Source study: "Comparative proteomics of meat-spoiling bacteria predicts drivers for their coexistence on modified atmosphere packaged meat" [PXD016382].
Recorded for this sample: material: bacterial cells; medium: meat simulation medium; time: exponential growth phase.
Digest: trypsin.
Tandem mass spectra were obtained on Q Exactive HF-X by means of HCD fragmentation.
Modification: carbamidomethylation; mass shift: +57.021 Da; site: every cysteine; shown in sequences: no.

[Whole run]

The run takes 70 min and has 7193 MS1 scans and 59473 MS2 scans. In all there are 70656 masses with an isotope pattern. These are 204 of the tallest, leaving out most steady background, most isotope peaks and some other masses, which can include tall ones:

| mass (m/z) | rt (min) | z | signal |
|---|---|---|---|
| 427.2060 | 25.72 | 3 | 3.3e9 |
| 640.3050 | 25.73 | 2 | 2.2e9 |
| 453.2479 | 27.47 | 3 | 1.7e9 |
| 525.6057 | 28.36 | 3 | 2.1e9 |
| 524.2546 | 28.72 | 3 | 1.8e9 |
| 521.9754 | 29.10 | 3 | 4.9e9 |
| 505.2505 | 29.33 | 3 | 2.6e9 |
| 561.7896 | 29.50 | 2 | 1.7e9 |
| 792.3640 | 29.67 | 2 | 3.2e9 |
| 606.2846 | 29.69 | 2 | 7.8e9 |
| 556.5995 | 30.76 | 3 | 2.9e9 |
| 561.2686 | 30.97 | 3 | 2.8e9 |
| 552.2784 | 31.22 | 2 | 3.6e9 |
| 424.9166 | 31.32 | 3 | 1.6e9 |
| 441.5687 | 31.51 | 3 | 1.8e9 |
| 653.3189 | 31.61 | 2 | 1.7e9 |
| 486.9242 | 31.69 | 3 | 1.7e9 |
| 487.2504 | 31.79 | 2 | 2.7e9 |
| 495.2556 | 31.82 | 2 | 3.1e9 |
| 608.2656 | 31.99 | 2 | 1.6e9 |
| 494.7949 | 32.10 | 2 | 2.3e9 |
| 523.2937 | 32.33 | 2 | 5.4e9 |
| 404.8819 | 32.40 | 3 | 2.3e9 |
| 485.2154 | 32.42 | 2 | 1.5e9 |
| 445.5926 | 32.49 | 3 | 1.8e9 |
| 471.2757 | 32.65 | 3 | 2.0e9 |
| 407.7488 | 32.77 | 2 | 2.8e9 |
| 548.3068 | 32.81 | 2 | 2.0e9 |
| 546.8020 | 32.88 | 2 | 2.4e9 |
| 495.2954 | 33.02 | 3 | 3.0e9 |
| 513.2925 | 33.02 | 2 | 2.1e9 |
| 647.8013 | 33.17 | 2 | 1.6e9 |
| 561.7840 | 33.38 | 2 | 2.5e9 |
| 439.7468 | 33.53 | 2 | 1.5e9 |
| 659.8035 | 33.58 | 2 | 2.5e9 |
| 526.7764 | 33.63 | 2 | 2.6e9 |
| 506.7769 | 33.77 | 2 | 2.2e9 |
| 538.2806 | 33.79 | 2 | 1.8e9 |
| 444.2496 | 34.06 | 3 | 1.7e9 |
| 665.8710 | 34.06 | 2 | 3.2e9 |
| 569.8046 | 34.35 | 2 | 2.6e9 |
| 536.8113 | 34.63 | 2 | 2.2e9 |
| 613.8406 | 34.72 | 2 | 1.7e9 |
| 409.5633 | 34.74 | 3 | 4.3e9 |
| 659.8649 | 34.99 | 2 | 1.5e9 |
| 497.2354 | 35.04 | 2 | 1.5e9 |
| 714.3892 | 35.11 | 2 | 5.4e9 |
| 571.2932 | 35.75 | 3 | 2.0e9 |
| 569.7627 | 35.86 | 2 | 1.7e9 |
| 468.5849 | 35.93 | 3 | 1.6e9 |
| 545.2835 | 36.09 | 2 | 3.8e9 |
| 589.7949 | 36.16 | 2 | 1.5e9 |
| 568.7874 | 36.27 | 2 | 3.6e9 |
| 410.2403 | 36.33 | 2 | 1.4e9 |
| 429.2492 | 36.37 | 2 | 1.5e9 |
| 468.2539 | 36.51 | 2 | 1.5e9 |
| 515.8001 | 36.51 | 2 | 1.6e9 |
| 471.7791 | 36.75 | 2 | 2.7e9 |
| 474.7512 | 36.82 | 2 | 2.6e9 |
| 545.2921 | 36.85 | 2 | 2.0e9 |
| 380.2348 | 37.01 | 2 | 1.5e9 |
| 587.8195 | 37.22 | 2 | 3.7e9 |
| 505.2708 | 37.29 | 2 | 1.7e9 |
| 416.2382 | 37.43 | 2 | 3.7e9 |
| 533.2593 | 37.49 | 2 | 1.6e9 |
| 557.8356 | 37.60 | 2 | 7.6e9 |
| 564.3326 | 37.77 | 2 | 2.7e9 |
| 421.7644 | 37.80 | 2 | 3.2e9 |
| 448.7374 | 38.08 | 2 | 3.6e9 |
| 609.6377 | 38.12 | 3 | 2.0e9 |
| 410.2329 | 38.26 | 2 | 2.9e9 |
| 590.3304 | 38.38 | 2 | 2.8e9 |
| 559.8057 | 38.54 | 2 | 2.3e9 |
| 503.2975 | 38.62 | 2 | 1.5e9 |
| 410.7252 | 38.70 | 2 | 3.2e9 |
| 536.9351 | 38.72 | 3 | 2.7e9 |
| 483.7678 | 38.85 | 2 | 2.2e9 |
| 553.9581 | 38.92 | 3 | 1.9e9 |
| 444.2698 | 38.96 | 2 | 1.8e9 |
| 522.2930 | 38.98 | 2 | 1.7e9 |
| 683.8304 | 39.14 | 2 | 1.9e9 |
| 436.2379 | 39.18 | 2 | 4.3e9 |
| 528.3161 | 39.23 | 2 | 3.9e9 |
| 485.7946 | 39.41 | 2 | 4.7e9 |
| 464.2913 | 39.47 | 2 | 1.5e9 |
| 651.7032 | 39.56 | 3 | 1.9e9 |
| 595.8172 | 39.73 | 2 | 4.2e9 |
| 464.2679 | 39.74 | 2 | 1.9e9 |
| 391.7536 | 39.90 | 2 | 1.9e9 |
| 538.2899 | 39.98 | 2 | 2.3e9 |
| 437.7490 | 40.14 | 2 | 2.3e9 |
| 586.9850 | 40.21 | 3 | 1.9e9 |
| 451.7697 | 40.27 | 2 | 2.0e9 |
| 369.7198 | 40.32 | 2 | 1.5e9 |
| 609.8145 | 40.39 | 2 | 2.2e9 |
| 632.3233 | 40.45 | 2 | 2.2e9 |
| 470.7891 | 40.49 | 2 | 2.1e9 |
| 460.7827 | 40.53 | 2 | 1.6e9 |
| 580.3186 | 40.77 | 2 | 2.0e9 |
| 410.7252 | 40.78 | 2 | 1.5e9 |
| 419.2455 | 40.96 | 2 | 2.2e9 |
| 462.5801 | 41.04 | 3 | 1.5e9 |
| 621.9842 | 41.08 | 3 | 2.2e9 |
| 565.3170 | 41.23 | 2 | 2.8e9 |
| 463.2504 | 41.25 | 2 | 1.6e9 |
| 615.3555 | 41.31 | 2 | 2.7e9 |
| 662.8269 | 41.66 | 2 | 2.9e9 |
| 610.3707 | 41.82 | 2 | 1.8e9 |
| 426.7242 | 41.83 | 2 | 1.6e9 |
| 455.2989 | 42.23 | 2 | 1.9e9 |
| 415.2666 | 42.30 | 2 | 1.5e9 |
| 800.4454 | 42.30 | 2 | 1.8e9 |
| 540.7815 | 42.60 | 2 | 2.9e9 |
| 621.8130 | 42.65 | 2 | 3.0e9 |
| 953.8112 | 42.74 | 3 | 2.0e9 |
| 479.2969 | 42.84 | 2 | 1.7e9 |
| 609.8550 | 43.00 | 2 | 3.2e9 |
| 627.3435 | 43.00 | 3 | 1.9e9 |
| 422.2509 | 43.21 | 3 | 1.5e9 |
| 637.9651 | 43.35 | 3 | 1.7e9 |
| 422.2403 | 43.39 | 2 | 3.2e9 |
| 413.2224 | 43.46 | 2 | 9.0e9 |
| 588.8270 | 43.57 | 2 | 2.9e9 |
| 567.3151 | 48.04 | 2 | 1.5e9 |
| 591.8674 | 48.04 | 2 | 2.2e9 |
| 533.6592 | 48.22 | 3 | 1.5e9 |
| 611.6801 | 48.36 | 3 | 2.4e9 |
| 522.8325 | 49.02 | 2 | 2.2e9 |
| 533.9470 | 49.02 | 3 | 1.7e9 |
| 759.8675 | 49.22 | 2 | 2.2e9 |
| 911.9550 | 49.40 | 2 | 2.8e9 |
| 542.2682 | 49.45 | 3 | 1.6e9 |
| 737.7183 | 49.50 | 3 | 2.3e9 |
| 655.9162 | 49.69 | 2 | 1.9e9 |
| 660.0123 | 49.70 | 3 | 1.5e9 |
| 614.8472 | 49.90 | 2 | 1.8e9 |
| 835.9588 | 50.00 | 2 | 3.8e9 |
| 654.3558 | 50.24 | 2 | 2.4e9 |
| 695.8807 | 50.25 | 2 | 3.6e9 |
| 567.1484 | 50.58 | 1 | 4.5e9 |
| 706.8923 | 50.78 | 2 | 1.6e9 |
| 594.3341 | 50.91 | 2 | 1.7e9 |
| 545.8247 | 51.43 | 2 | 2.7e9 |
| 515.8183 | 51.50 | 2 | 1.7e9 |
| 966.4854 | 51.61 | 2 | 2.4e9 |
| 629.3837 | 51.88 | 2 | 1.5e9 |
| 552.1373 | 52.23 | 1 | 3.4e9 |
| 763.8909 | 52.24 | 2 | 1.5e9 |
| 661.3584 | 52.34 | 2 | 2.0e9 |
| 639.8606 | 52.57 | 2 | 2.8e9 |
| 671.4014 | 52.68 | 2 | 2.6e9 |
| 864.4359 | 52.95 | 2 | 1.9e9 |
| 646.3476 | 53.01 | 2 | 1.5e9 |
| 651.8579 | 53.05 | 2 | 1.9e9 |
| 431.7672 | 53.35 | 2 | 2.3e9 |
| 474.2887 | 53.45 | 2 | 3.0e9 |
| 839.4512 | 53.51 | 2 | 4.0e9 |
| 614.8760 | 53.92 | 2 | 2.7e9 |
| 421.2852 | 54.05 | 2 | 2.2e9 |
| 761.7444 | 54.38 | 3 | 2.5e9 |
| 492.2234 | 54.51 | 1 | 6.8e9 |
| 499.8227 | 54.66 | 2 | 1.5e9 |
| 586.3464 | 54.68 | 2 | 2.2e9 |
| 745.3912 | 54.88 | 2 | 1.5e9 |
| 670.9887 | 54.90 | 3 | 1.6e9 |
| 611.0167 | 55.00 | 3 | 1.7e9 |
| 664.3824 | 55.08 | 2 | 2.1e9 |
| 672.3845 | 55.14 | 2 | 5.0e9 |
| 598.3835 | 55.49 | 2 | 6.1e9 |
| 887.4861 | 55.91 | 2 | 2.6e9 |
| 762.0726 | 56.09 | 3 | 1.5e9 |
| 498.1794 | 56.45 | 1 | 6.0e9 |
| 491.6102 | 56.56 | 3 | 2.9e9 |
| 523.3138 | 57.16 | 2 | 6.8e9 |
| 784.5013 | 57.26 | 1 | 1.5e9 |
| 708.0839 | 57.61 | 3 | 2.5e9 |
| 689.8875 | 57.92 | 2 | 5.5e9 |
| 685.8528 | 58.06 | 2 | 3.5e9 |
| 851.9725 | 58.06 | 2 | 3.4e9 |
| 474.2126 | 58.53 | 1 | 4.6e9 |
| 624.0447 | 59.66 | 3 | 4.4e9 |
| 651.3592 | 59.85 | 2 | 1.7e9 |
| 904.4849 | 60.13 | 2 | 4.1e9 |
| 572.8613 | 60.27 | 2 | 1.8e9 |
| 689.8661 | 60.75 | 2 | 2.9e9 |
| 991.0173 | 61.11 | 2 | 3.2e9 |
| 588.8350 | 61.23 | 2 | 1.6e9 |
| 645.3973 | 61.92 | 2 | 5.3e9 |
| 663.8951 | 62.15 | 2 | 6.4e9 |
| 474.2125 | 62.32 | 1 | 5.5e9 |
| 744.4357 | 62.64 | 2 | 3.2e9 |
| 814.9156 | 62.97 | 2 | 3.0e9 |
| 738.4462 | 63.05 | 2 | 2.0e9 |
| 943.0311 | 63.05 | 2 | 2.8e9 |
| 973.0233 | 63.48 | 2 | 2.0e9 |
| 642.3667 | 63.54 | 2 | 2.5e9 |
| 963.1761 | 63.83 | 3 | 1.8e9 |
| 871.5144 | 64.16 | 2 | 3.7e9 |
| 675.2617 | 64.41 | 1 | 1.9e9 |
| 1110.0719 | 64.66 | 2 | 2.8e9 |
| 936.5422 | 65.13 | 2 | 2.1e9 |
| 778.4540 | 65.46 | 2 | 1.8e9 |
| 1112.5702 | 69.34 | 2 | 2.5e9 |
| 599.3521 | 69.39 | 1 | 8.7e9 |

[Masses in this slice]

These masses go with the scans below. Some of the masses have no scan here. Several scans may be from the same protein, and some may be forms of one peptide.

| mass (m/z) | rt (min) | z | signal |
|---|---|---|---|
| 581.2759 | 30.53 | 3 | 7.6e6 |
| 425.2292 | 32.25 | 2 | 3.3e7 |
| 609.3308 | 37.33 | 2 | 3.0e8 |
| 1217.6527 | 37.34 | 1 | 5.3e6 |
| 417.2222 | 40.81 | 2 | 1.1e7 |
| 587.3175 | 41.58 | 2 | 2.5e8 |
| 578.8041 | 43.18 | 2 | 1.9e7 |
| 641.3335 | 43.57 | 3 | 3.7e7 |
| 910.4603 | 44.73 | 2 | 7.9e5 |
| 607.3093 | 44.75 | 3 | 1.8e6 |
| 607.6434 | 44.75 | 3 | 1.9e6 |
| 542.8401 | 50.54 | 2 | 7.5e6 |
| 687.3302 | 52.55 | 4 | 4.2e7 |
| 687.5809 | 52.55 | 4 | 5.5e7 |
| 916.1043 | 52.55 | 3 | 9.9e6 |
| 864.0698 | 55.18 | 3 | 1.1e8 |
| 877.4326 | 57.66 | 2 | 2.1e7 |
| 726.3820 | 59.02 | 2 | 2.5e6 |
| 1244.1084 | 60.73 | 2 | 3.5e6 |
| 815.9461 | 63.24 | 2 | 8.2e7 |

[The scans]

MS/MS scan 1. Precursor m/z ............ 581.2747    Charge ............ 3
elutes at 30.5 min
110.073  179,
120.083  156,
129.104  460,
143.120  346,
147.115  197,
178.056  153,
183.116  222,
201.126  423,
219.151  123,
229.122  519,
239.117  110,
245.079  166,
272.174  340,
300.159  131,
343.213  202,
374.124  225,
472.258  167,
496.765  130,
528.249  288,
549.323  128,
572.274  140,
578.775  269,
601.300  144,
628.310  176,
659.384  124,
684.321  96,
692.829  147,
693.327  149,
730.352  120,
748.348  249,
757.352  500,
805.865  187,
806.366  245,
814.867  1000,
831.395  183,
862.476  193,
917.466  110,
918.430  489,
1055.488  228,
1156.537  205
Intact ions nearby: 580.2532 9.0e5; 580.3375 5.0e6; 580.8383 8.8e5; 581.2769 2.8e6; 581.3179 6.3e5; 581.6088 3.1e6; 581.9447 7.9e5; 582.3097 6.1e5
Proposed sequence: IDEEVTHSTEEEAPR (near certain, 99%)
Assigned peaks: imm. H 110.073, a2 201.126, b2 229.122, internal TH 239.117, internal DE 245.079, y2 272.174, y3 343.213, internal DEE 374.124, y4 472.258, y9²⁺ 528.249, y10²⁺ 578.775, y5 601.300, y11²⁺ 628.310, y12-NH3²⁺ 684.321, y12²⁺ 692.829, y12²⁺ iso1 693.327, y6 730.352, y13-H2O²⁺ 748.348, y13²⁺ 757.352, y14-H2O²⁺ 805.865, y14-H2O²⁺ iso1 806.366, y14²⁺ 814.867, y7 831.395, y8 918.430, y9 1055.488, y10 1156.537

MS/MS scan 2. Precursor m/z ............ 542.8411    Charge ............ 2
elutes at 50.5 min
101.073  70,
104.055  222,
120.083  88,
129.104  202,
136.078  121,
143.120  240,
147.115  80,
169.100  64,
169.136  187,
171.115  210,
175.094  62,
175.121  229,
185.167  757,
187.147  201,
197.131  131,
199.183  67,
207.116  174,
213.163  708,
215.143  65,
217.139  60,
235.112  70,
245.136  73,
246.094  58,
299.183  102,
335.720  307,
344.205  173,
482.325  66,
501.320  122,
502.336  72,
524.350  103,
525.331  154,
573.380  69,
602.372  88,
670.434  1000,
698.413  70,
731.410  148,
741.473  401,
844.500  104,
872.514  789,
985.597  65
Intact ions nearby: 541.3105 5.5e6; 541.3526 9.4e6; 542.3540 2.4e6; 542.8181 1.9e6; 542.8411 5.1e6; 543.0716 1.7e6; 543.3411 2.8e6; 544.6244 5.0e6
Proposed sequence: VLMAPAIITR (near certain, 99%)
Assigned peaks: imm. M 104.055, internal AP 169.100, y1 175.121, a2 185.167, internal IT-CO 187.147, internal IT-H2O 197.131, b2 213.163, internal IT 215.143, internal LM-CO 217.139, internal LM 245.136, y6²⁺ 335.720, b3 344.205, y5 573.380, y6 670.434, y7 741.473, y8 872.514, y9 985.597

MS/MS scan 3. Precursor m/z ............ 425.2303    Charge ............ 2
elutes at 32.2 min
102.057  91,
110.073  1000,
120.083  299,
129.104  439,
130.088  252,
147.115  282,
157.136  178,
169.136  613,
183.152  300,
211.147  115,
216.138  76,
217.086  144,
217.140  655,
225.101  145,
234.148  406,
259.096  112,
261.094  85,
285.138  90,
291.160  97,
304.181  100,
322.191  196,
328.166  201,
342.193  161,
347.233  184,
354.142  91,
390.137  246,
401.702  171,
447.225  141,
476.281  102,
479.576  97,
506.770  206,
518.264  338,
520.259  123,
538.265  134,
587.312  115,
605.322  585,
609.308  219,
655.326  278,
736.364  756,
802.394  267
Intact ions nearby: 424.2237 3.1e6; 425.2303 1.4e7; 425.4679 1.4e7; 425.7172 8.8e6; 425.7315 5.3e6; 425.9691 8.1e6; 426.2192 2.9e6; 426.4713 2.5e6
Proposed sequence: IMEEISK (near certain, 99%)
Assigned peaks: imm. E 102.057, y1-H2O 129.104, y1-NH3 130.088, y1 147.115, y2-H2O 216.138, a2 217.140, y2 234.148, y3 347.233, internal MEE 390.137, y4 476.281, y5-H2O 587.312, y5 605.322, y6 736.364

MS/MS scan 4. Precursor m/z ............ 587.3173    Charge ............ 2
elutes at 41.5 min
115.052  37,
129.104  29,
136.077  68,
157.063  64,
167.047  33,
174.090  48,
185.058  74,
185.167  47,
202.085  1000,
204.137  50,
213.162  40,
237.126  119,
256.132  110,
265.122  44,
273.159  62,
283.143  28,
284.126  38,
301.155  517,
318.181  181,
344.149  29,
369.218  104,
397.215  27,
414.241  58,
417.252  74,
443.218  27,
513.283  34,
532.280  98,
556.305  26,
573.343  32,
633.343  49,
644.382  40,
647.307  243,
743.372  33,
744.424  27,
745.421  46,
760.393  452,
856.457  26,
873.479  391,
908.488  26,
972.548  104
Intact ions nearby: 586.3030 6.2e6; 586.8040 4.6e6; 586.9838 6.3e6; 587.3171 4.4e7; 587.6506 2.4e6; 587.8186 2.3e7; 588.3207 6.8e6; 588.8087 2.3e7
Proposed sequence: SNVLLDDVNGK (near certain, 99%)
Assigned peaks: y1-H2O 129.104, a2 174.090, b2-NH3 185.058, internal VL-CO 185.167, b2 202.085, y2 204.137, internal VL 213.162, a3 273.159, b3-H2O 283.143, b3-NH3 284.126, b3 301.155, y3 318.181, internal LDD 344.149, b4-NH3 397.215, b4 414.241, y4 417.252, internal LDDV 443.218, y5 532.280, y6 647.307, y7-NH3 743.372, y7 760.393, b8 856.457, y8 873.479, y9 972.548

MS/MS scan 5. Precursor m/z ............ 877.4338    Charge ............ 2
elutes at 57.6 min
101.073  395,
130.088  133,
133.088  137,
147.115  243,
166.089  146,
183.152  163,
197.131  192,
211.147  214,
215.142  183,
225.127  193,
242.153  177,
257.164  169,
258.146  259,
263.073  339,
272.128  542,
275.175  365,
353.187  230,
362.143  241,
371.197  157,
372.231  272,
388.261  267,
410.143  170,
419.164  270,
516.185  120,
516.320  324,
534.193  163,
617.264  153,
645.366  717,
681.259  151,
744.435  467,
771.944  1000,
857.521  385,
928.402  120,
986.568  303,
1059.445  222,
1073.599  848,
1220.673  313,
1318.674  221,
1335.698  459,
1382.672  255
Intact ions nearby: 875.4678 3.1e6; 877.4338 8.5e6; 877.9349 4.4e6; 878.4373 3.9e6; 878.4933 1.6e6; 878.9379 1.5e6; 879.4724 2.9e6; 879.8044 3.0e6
Proposed sequence: GDVM[+15.9949]DFSELVEQIQK (near certain, 99%)
Assigned peaks: imm. Q 101.073, y1-NH3 130.088, y1 147.115, internal QI 242.153, y2-H2O 257.164, y2-NH3 258.146, internal M[+15.9949]D 263.073, b3 272.128, y2 275.175, internal EQI-H2O 353.187, internal DVM[+15.9949] 362.143, internal EQI 371.197, y3 388.261, internal M[+15.9949]DF 410.143, b4 419.164, b5-H2O 516.185, y4 516.320, b5 534.193, b6-CH4SO 617.264, y5 645.366, b6 681.259, y6 744.435, y7 857.521, y8 986.568, y9 1073.599, y10 1220.673, y11-NH3 1318.674, y11 1335.698

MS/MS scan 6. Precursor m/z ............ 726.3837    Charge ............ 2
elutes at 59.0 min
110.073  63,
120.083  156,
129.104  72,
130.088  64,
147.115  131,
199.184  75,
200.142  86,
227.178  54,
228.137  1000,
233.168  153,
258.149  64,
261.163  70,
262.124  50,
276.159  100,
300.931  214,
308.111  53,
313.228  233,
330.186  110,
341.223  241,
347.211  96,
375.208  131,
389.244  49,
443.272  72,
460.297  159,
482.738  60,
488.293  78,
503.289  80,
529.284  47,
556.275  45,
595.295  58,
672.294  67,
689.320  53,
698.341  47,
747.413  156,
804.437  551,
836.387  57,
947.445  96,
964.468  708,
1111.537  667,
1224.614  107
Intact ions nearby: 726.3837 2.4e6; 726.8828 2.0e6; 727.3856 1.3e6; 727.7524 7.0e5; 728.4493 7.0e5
Proposed sequence: GGLLFCGPFNIEK (near certain, 99%)
Assigned peaks: imm. F 120.083, y1-H2O 129.104, y1-NH3 130.088, y1 147.115, internal LL-CO 199.184, a3 200.142, internal LL 227.178, b3 228.137, internal LF-CO 233.168, y2-H2O 258.149, internal LF 261.163, internal FN 262.124, y2 276.159, internal FC 308.111, a4 313.228, b4 341.223, internal FNI 375.208, y3 389.244, a5 460.297, y8²⁺ 482.738, b5 488.293, y4 503.289, y9²⁺ 556.275, y6 747.413, y7 804.437, y8-NH3 947.445, y8 964.468, y9 1111.537, y10 1224.614

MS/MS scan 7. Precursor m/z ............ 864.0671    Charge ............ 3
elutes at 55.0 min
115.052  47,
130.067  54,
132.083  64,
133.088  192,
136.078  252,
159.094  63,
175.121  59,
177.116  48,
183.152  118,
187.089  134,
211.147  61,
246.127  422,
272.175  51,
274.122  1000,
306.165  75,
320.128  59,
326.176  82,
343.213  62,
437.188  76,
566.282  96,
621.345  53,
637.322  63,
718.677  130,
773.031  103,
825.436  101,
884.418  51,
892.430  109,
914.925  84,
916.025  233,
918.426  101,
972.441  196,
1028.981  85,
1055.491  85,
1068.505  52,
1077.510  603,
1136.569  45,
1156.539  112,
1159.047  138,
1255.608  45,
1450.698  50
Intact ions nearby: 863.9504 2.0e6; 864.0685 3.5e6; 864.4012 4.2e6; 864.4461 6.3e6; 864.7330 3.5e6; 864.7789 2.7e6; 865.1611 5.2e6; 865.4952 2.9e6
Relative to scan 1, this peptide measures about 848.38 Da heavier. Shared peaks include that scan's y2, y3, y8, y9 and y10. Shifted by that mass: scan 1's b2 to 1077.510 (b9 here).
Proposed sequence: SWYPIDSIDEEVTHSTEEEAPR (near certain, 99%)
Assigned peaks: imm. Y 136.078, imm. W 159.094, y1 175.121, internal PI-CO 183.152, internal PI 211.147, a2 246.127, y2 272.175, b2 274.122, internal PID 326.176, y3 343.213, b3 437.188, y19³⁺ 718.677, y20³⁺ 773.031, y16²⁺ 914.925, y8 918.426, y17²⁺ 972.441, y18²⁺ 1028.981, y9 1055.491, y19-H2O²⁺ 1068.505, b9 1077.510, y10 1156.539, y20²⁺ 1159.047, y11 1255.608

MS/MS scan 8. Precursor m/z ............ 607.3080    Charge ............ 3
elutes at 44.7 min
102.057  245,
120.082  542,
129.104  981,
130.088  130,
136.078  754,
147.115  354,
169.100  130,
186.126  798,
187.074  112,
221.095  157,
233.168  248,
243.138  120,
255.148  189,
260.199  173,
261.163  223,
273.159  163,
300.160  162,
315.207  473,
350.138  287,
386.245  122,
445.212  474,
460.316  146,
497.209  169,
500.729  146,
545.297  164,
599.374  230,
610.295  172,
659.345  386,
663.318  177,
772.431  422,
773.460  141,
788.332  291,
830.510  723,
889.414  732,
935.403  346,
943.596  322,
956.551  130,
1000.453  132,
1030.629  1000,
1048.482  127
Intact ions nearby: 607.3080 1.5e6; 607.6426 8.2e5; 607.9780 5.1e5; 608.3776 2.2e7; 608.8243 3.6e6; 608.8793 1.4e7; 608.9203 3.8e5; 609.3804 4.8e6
Proposed sequence: TEHEYQFLLNTEPAK (near certain, 99%)
Assigned peaks: imm. E 102.057, imm. F 120.082, y1-H2O 129.104, y1-NH3 130.088, imm. Y 136.078, y1 147.115, y3 315.207, b4 497.209, y5 545.297, y6 659.345, y7 772.431, b6 788.332, b7 935.403, b8 1048.482

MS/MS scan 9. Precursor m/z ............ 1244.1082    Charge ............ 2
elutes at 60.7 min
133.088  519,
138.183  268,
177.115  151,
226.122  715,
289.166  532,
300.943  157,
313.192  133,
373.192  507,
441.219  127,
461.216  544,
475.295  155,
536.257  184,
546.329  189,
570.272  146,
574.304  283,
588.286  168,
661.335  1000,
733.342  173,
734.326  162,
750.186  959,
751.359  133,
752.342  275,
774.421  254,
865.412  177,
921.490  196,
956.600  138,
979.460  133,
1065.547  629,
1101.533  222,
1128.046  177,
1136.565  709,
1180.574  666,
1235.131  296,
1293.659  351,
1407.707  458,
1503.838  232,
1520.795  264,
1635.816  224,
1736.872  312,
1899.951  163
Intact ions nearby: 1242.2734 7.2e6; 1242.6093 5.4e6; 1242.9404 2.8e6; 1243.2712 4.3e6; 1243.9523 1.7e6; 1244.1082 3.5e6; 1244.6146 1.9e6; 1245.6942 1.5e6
Proposed sequence: NTPQFYTDLNIDGSFISLGDNR (near certain, 99%)
Assigned peaks: internal PQ 226.122, y2 289.166, internal PQF 373.192, b4 441.219, y4 461.216, internal PQFY 536.257, b5-H2O 570.272, y5 574.304, b5 588.286, y6 661.335, b6-H2O 733.342, b6-NH3 734.326, y7 774.421, y8 921.490, y10 1065.547, y20-NH3²⁺ 1128.046, y20²⁺ 1136.565, y11 1180.574, y12 1293.659, y13 1407.707, y14 1520.795, y15 1635.816, y16 1736.872

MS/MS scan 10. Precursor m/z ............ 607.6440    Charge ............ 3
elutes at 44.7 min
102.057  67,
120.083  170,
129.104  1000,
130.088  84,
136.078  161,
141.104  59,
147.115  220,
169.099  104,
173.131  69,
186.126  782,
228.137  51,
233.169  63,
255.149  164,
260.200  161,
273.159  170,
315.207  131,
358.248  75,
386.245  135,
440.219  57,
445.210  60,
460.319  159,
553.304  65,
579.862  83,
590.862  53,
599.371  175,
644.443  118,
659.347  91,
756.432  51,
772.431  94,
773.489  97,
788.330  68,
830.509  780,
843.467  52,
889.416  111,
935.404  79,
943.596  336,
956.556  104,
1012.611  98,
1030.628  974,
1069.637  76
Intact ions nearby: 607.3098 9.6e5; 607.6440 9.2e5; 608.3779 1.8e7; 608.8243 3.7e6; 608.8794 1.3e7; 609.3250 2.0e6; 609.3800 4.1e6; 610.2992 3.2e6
Proposed sequence: TEHEYQFLLNTEPAK as its M+1 isotope (very likely, 90%)
Assigned peaks: imm. E 102.057, imm. F 120.083, y1-H2O 129.104, y1-NH3 130.088, imm. Y 136.078, y1 147.115, y3 315.207, y6 659.347, y7 772.431, b6 788.330, b7 935.404

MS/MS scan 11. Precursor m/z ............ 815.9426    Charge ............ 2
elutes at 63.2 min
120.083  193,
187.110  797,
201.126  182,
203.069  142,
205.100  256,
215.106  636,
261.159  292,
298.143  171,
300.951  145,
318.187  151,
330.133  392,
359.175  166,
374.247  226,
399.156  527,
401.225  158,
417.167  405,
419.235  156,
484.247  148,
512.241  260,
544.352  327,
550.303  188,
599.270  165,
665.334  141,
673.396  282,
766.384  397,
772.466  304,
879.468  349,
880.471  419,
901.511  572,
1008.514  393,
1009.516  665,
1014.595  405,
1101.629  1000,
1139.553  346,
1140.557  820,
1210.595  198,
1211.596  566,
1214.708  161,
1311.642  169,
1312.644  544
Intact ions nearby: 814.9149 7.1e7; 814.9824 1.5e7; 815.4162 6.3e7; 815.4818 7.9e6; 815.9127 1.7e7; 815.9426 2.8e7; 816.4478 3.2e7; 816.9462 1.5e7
Proposed sequence: DVDSLSIEVEGLLNK (near certain, 99%)
Assigned peaks: a2 187.110, internal SL 201.126, internal DS 203.069, b2 215.106, y2 261.159, b3 330.133, y3 374.247, b4-H2O 399.156, b4 417.167, b5-H2O 512.241, y5 544.352, b6-H2O 599.270, y6 673.396, y7 772.466, y8 901.511, y9 1014.595, y10 1101.629, y11 1214.708
Further peaks fit a co-eluting peptide: FGITAMEITDEVFR (2+, m/z 814.91): b2 205.100, b3 318.187, b4 419.235, y4 550.303, y5 665.334, y6 766.384, y7 879.468, y8 1008.514, y9 1139.553, y10 1210.595, y11 1311.642

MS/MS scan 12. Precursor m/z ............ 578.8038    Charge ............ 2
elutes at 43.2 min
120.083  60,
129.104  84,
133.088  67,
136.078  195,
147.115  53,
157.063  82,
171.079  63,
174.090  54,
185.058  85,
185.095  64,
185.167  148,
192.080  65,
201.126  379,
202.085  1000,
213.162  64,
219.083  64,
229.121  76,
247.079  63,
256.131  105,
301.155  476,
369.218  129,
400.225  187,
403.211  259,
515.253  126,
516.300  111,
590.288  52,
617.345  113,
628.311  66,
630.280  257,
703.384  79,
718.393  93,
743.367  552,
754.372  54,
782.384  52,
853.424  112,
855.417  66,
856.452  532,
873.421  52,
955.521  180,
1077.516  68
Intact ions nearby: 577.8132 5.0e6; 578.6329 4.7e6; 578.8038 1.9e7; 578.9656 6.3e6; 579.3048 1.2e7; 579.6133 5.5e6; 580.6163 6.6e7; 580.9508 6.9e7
Relative to scan 4, the neutral mass is about 17.03 Da lighter. The peaks in common include that scan's b2, b3 and b8. Moved by the same mass: that scan's y4 to 400.225, y5 to 515.253, y6 to 630.280, y7 to 743.367, y9 to 955.521.
Proposed sequence: SNVLLDDVN[-17.0265]GK (toss-up, 60%)
Assigned peaks: y1-H2O 129.104, y1 147.115, a2 174.090, b2-NH3 185.058, internal VL-CO 185.167, internal LD-CO 201.126, b2 202.085, internal VL 213.162, internal LD 229.121, b3 301.155, y4 400.225, y5 515.253, y6 630.280, y7 743.367, b8 856.452, y9 955.521

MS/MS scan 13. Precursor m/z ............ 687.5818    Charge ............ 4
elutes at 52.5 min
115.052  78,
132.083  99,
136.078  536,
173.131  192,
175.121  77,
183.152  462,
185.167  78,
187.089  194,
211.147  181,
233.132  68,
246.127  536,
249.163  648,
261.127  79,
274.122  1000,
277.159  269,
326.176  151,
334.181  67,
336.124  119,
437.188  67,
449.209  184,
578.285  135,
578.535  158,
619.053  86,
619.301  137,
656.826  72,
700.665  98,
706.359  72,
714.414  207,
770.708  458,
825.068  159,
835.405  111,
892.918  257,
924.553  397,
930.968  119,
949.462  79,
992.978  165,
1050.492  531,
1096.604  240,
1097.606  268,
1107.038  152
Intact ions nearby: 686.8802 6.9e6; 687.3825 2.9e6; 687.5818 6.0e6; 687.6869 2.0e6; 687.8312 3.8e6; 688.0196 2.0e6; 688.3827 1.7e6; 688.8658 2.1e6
Proposed sequence: SWYPIDSIDEEVTHSTEEEAPRR as its M+1 isotope (near certain, 99%)
Assigned peaks: imm. Y 136.078, y1 175.121, internal PI-CO 183.152, internal PI 211.147, internal YP-CO 233.132, a2 246.127, internal YP 261.127, b2 274.122, internal PID 326.176, b3 437.188, y20⁴⁺ 578.285, y20⁴⁺ iso1 578.535, y21⁴⁺ 619.053, y21⁴⁺ iso1 619.301, y11²⁺ 656.826, y18³⁺ 700.665, y12²⁺ 706.359, y20³⁺ 770.708, y21³⁺ 825.068, y14²⁺ 835.405, y15²⁺ 892.918, y16²⁺ 949.462, y17²⁺ 992.978, y18²⁺ 1050.492, y19²⁺ 1107.038

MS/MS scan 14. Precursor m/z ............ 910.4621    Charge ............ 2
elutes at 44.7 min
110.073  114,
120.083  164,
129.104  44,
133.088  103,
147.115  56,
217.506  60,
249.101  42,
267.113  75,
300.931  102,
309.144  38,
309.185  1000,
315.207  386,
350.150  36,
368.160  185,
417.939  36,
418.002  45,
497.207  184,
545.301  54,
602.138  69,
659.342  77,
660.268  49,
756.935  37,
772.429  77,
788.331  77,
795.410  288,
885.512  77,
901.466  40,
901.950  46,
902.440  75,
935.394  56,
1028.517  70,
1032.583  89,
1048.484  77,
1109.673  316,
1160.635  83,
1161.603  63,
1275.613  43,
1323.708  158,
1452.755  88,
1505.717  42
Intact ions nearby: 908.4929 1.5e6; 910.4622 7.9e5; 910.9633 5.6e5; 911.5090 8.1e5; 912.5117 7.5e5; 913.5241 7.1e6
The same neutral mass as scan 8, at another charge and at about the same time. Shared peaks include that scan's b6, b7, b8, y1, y3, y5, y6 and y7.
Proposed sequence: TEHEYQFLLNTEPAK (near certain, 99%)
Assigned peaks: imm. H 110.073, imm. F 120.083, y1-H2O 129.104, y1 147.115, internal EH-H2O 249.101, internal EH 267.113, y3 315.207, b3-H2O 350.150, b3 368.160, b4 497.207, y5 545.301, y6 659.342, b5 660.268, y7 772.429, b6 788.331, y13²⁺ 795.410, y8 885.512, prec-NH3²⁺ 901.950, b7 935.394, y9 1032.583, b8 1048.484, y10 1160.635, b10 1275.613, y11 1323.708, y12 1452.755, b12 1505.717

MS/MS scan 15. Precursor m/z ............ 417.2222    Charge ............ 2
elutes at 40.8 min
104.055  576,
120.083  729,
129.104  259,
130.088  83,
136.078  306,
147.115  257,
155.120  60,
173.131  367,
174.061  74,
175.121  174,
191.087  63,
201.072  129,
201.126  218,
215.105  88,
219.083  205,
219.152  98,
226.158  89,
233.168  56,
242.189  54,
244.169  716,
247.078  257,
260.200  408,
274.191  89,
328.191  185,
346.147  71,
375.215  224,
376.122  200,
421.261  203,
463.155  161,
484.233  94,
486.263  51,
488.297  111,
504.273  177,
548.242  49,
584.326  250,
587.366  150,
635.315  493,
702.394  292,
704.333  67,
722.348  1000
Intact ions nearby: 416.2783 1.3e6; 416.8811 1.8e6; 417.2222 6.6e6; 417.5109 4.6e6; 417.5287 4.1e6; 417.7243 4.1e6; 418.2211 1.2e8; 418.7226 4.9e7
Proposed sequence: MDVIMPK (near certain, 99%)
Assigned peaks: imm. M 104.055, y1-H2O 129.104, y1-NH3 130.088, y1 147.115, a2 219.083, y2-H2O 226.158, y2 244.169, b2 247.078, internal DVI 328.191, b3 346.147, y3 375.215, y4 488.297, y5 587.366, y6 702.394

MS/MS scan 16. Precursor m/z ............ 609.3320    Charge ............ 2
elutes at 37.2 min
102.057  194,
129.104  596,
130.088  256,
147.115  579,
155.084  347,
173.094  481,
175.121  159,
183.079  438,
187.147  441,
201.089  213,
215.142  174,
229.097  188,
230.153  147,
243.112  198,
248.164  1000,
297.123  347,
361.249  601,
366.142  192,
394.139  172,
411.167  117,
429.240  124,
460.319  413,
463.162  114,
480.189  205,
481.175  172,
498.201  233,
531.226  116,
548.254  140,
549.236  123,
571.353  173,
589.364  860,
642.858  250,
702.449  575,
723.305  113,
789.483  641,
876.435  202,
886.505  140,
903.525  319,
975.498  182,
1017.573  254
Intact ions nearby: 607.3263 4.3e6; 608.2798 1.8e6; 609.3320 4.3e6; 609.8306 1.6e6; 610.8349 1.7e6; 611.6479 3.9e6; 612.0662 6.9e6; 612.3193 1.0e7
Proposed sequence: EANNSIEVITK (near certain, 99%)
Assigned peaks: a1 102.057, y1-H2O 129.104, y1-NH3 130.088, y1 147.115, a2 173.094, b2-H2O 183.079, internal IT-CO 187.147, b2 201.089, internal IT 215.142, internal NN 229.097, y2-H2O 230.153, y2 248.164, b3-H2O 297.123, y3 361.249, b4-H2O 411.167, internal SIEV 429.240, y4 460.319, b5-H2O 498.201, y5-H2O 571.353, y5 589.364, y6 702.449, y7 789.483, y8-NH3 886.505, y8 903.525, y9 1017.573

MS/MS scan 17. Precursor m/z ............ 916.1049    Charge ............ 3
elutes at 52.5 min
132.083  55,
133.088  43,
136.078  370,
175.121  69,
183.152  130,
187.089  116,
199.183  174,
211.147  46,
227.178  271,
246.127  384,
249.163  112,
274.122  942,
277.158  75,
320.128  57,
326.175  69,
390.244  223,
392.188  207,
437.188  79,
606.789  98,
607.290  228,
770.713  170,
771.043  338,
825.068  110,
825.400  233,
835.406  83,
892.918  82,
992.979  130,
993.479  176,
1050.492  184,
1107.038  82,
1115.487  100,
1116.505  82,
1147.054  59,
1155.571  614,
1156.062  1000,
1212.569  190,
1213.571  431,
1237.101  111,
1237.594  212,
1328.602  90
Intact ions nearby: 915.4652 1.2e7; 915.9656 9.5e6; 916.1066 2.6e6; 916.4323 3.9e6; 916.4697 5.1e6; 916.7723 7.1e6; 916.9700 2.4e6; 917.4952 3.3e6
Compared with scan 7, the neutral mass is about 156.11 Da heavier. Recurring here: that scan's b2, b3 and y1. Shifted by that mass, divided by the ion's charge: scan 7's y16²⁺ to 992.979 (y17²⁺ here), y17²⁺ to 1050.492 (y18²⁺ here), y18²⁺ to 1107.038 (y19²⁺ here), y19³⁺ to 770.713 (y20³⁺ here), y20²⁺ to 1237.101 (y21²⁺ here).
Proposed sequence: SWYPIDSIDEEVTHSTEEEAPRR (very likely, 90%)
Assigned peaks: imm. Y 136.078, y1 175.121, a2 246.127, b2 274.122, internal PID 326.175, b3 437.188, y20³⁺ 770.713, y20³⁺ iso1 771.043, y21³⁺ 825.068, y21³⁺ iso1 825.400, y14²⁺ 835.406, y15²⁺ 892.918, y17²⁺ 992.979, y17²⁺ iso1 993.479, y18²⁺ 1050.492, y19²⁺ 1107.038, b19-H2O²⁺ 1115.487, y20-NH3²⁺ 1147.054, y20²⁺ 1155.571, y21²⁺ 1237.101, y21²⁺ iso1 1237.594

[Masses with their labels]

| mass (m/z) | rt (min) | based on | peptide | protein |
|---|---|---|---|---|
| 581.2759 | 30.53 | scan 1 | IDEEVTHSTEEEAPR | rpoE |
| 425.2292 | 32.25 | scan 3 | IMEEISK | DUF948 domain-containing protein (A0A2R8A2C8) |
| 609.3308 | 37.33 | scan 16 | EANNSIEVITK | DUF948 domain-containing protein (A0A2R8A2C8) |
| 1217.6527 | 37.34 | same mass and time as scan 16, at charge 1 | EANNSIEVITK | DUF948 domain-containing protein (A0A2R8A2C8) |
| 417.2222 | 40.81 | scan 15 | MDVIMPK | Alpha/beta hydrolase (A0AAW8R5R9) |
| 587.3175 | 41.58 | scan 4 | SNVLLDDVNGK | DUF948 domain-containing protein (A0A2R8A2C8) |
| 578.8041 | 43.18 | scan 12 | SNVLLDDVN[-17.0265]GK (uncertain) | DUF948 domain-containing protein (A0A2R8A2C8), if the peptide is right |
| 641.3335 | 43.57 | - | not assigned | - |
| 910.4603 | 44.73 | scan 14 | TEHEYQFLLNTEPAK | Alpha/beta hydrolase (A0AAW8R5R9) |
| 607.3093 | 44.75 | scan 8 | TEHEYQFLLNTEPAK | Alpha/beta hydrolase (A0AAW8R5R9) |
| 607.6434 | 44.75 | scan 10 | TEHEYQFLLNTEPAK as its M+1 isotope | Alpha/beta hydrolase (A0AAW8R5R9) |
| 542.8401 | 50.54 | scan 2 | VLMAPAIITR | Alpha/beta hydrolase (A0AAW8R5R9) |
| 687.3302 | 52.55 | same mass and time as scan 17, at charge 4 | SWYPIDSIDEEVTHSTEEEAPRR | rpoE |
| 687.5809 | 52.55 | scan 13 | SWYPIDSIDEEVTHSTEEEAPRR as its M+1 isotope | rpoE |
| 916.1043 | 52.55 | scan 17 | SWYPIDSIDEEVTHSTEEEAPRR | rpoE |
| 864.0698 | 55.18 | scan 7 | SWYPIDSIDEEVTHSTEEEAPR | rpoE |
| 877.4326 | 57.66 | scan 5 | GDVM[+15.9949]DFSELVEQIQK | rpoE |
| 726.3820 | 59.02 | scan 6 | GGLLFCGPFNIEK | Alpha/beta hydrolase (A0AAW8R5R9) |
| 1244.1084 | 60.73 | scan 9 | NTPQFYTDLNIDGSFISLGDNR | rpoE |
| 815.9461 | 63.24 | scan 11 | DVDSLSIEVEGLLNK | DUF948 domain-containing protein (A0A2R8A2C8) |

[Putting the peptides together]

- Scans 1, 5, 7, 9, 13 and 17: 5 peptides of Probable DNA-directed RNA polymerase subunit delta (rpoE, A0AAW8RCF8). These scans cover residues 28-42, 54-75 and 80-102 of its 199 residues.
- Scans 2, 6, 8, 10, 14 and 15: 4 peptides of Alpha/beta hydrolase (MX635_01920, A0AAW8R5R9). These scans cover residues 18-27, 76-82, 203-215 and 304-318 of its 333 residues.
- Scans 3, 4, 11 and 16: 4 peptides of DUF948 domain-containing protein (CKN69_12845, A0A2R8A2C8). These scans cover residues 32-38 and 42-78 of its 147 residues. Scan 12 may belong here too.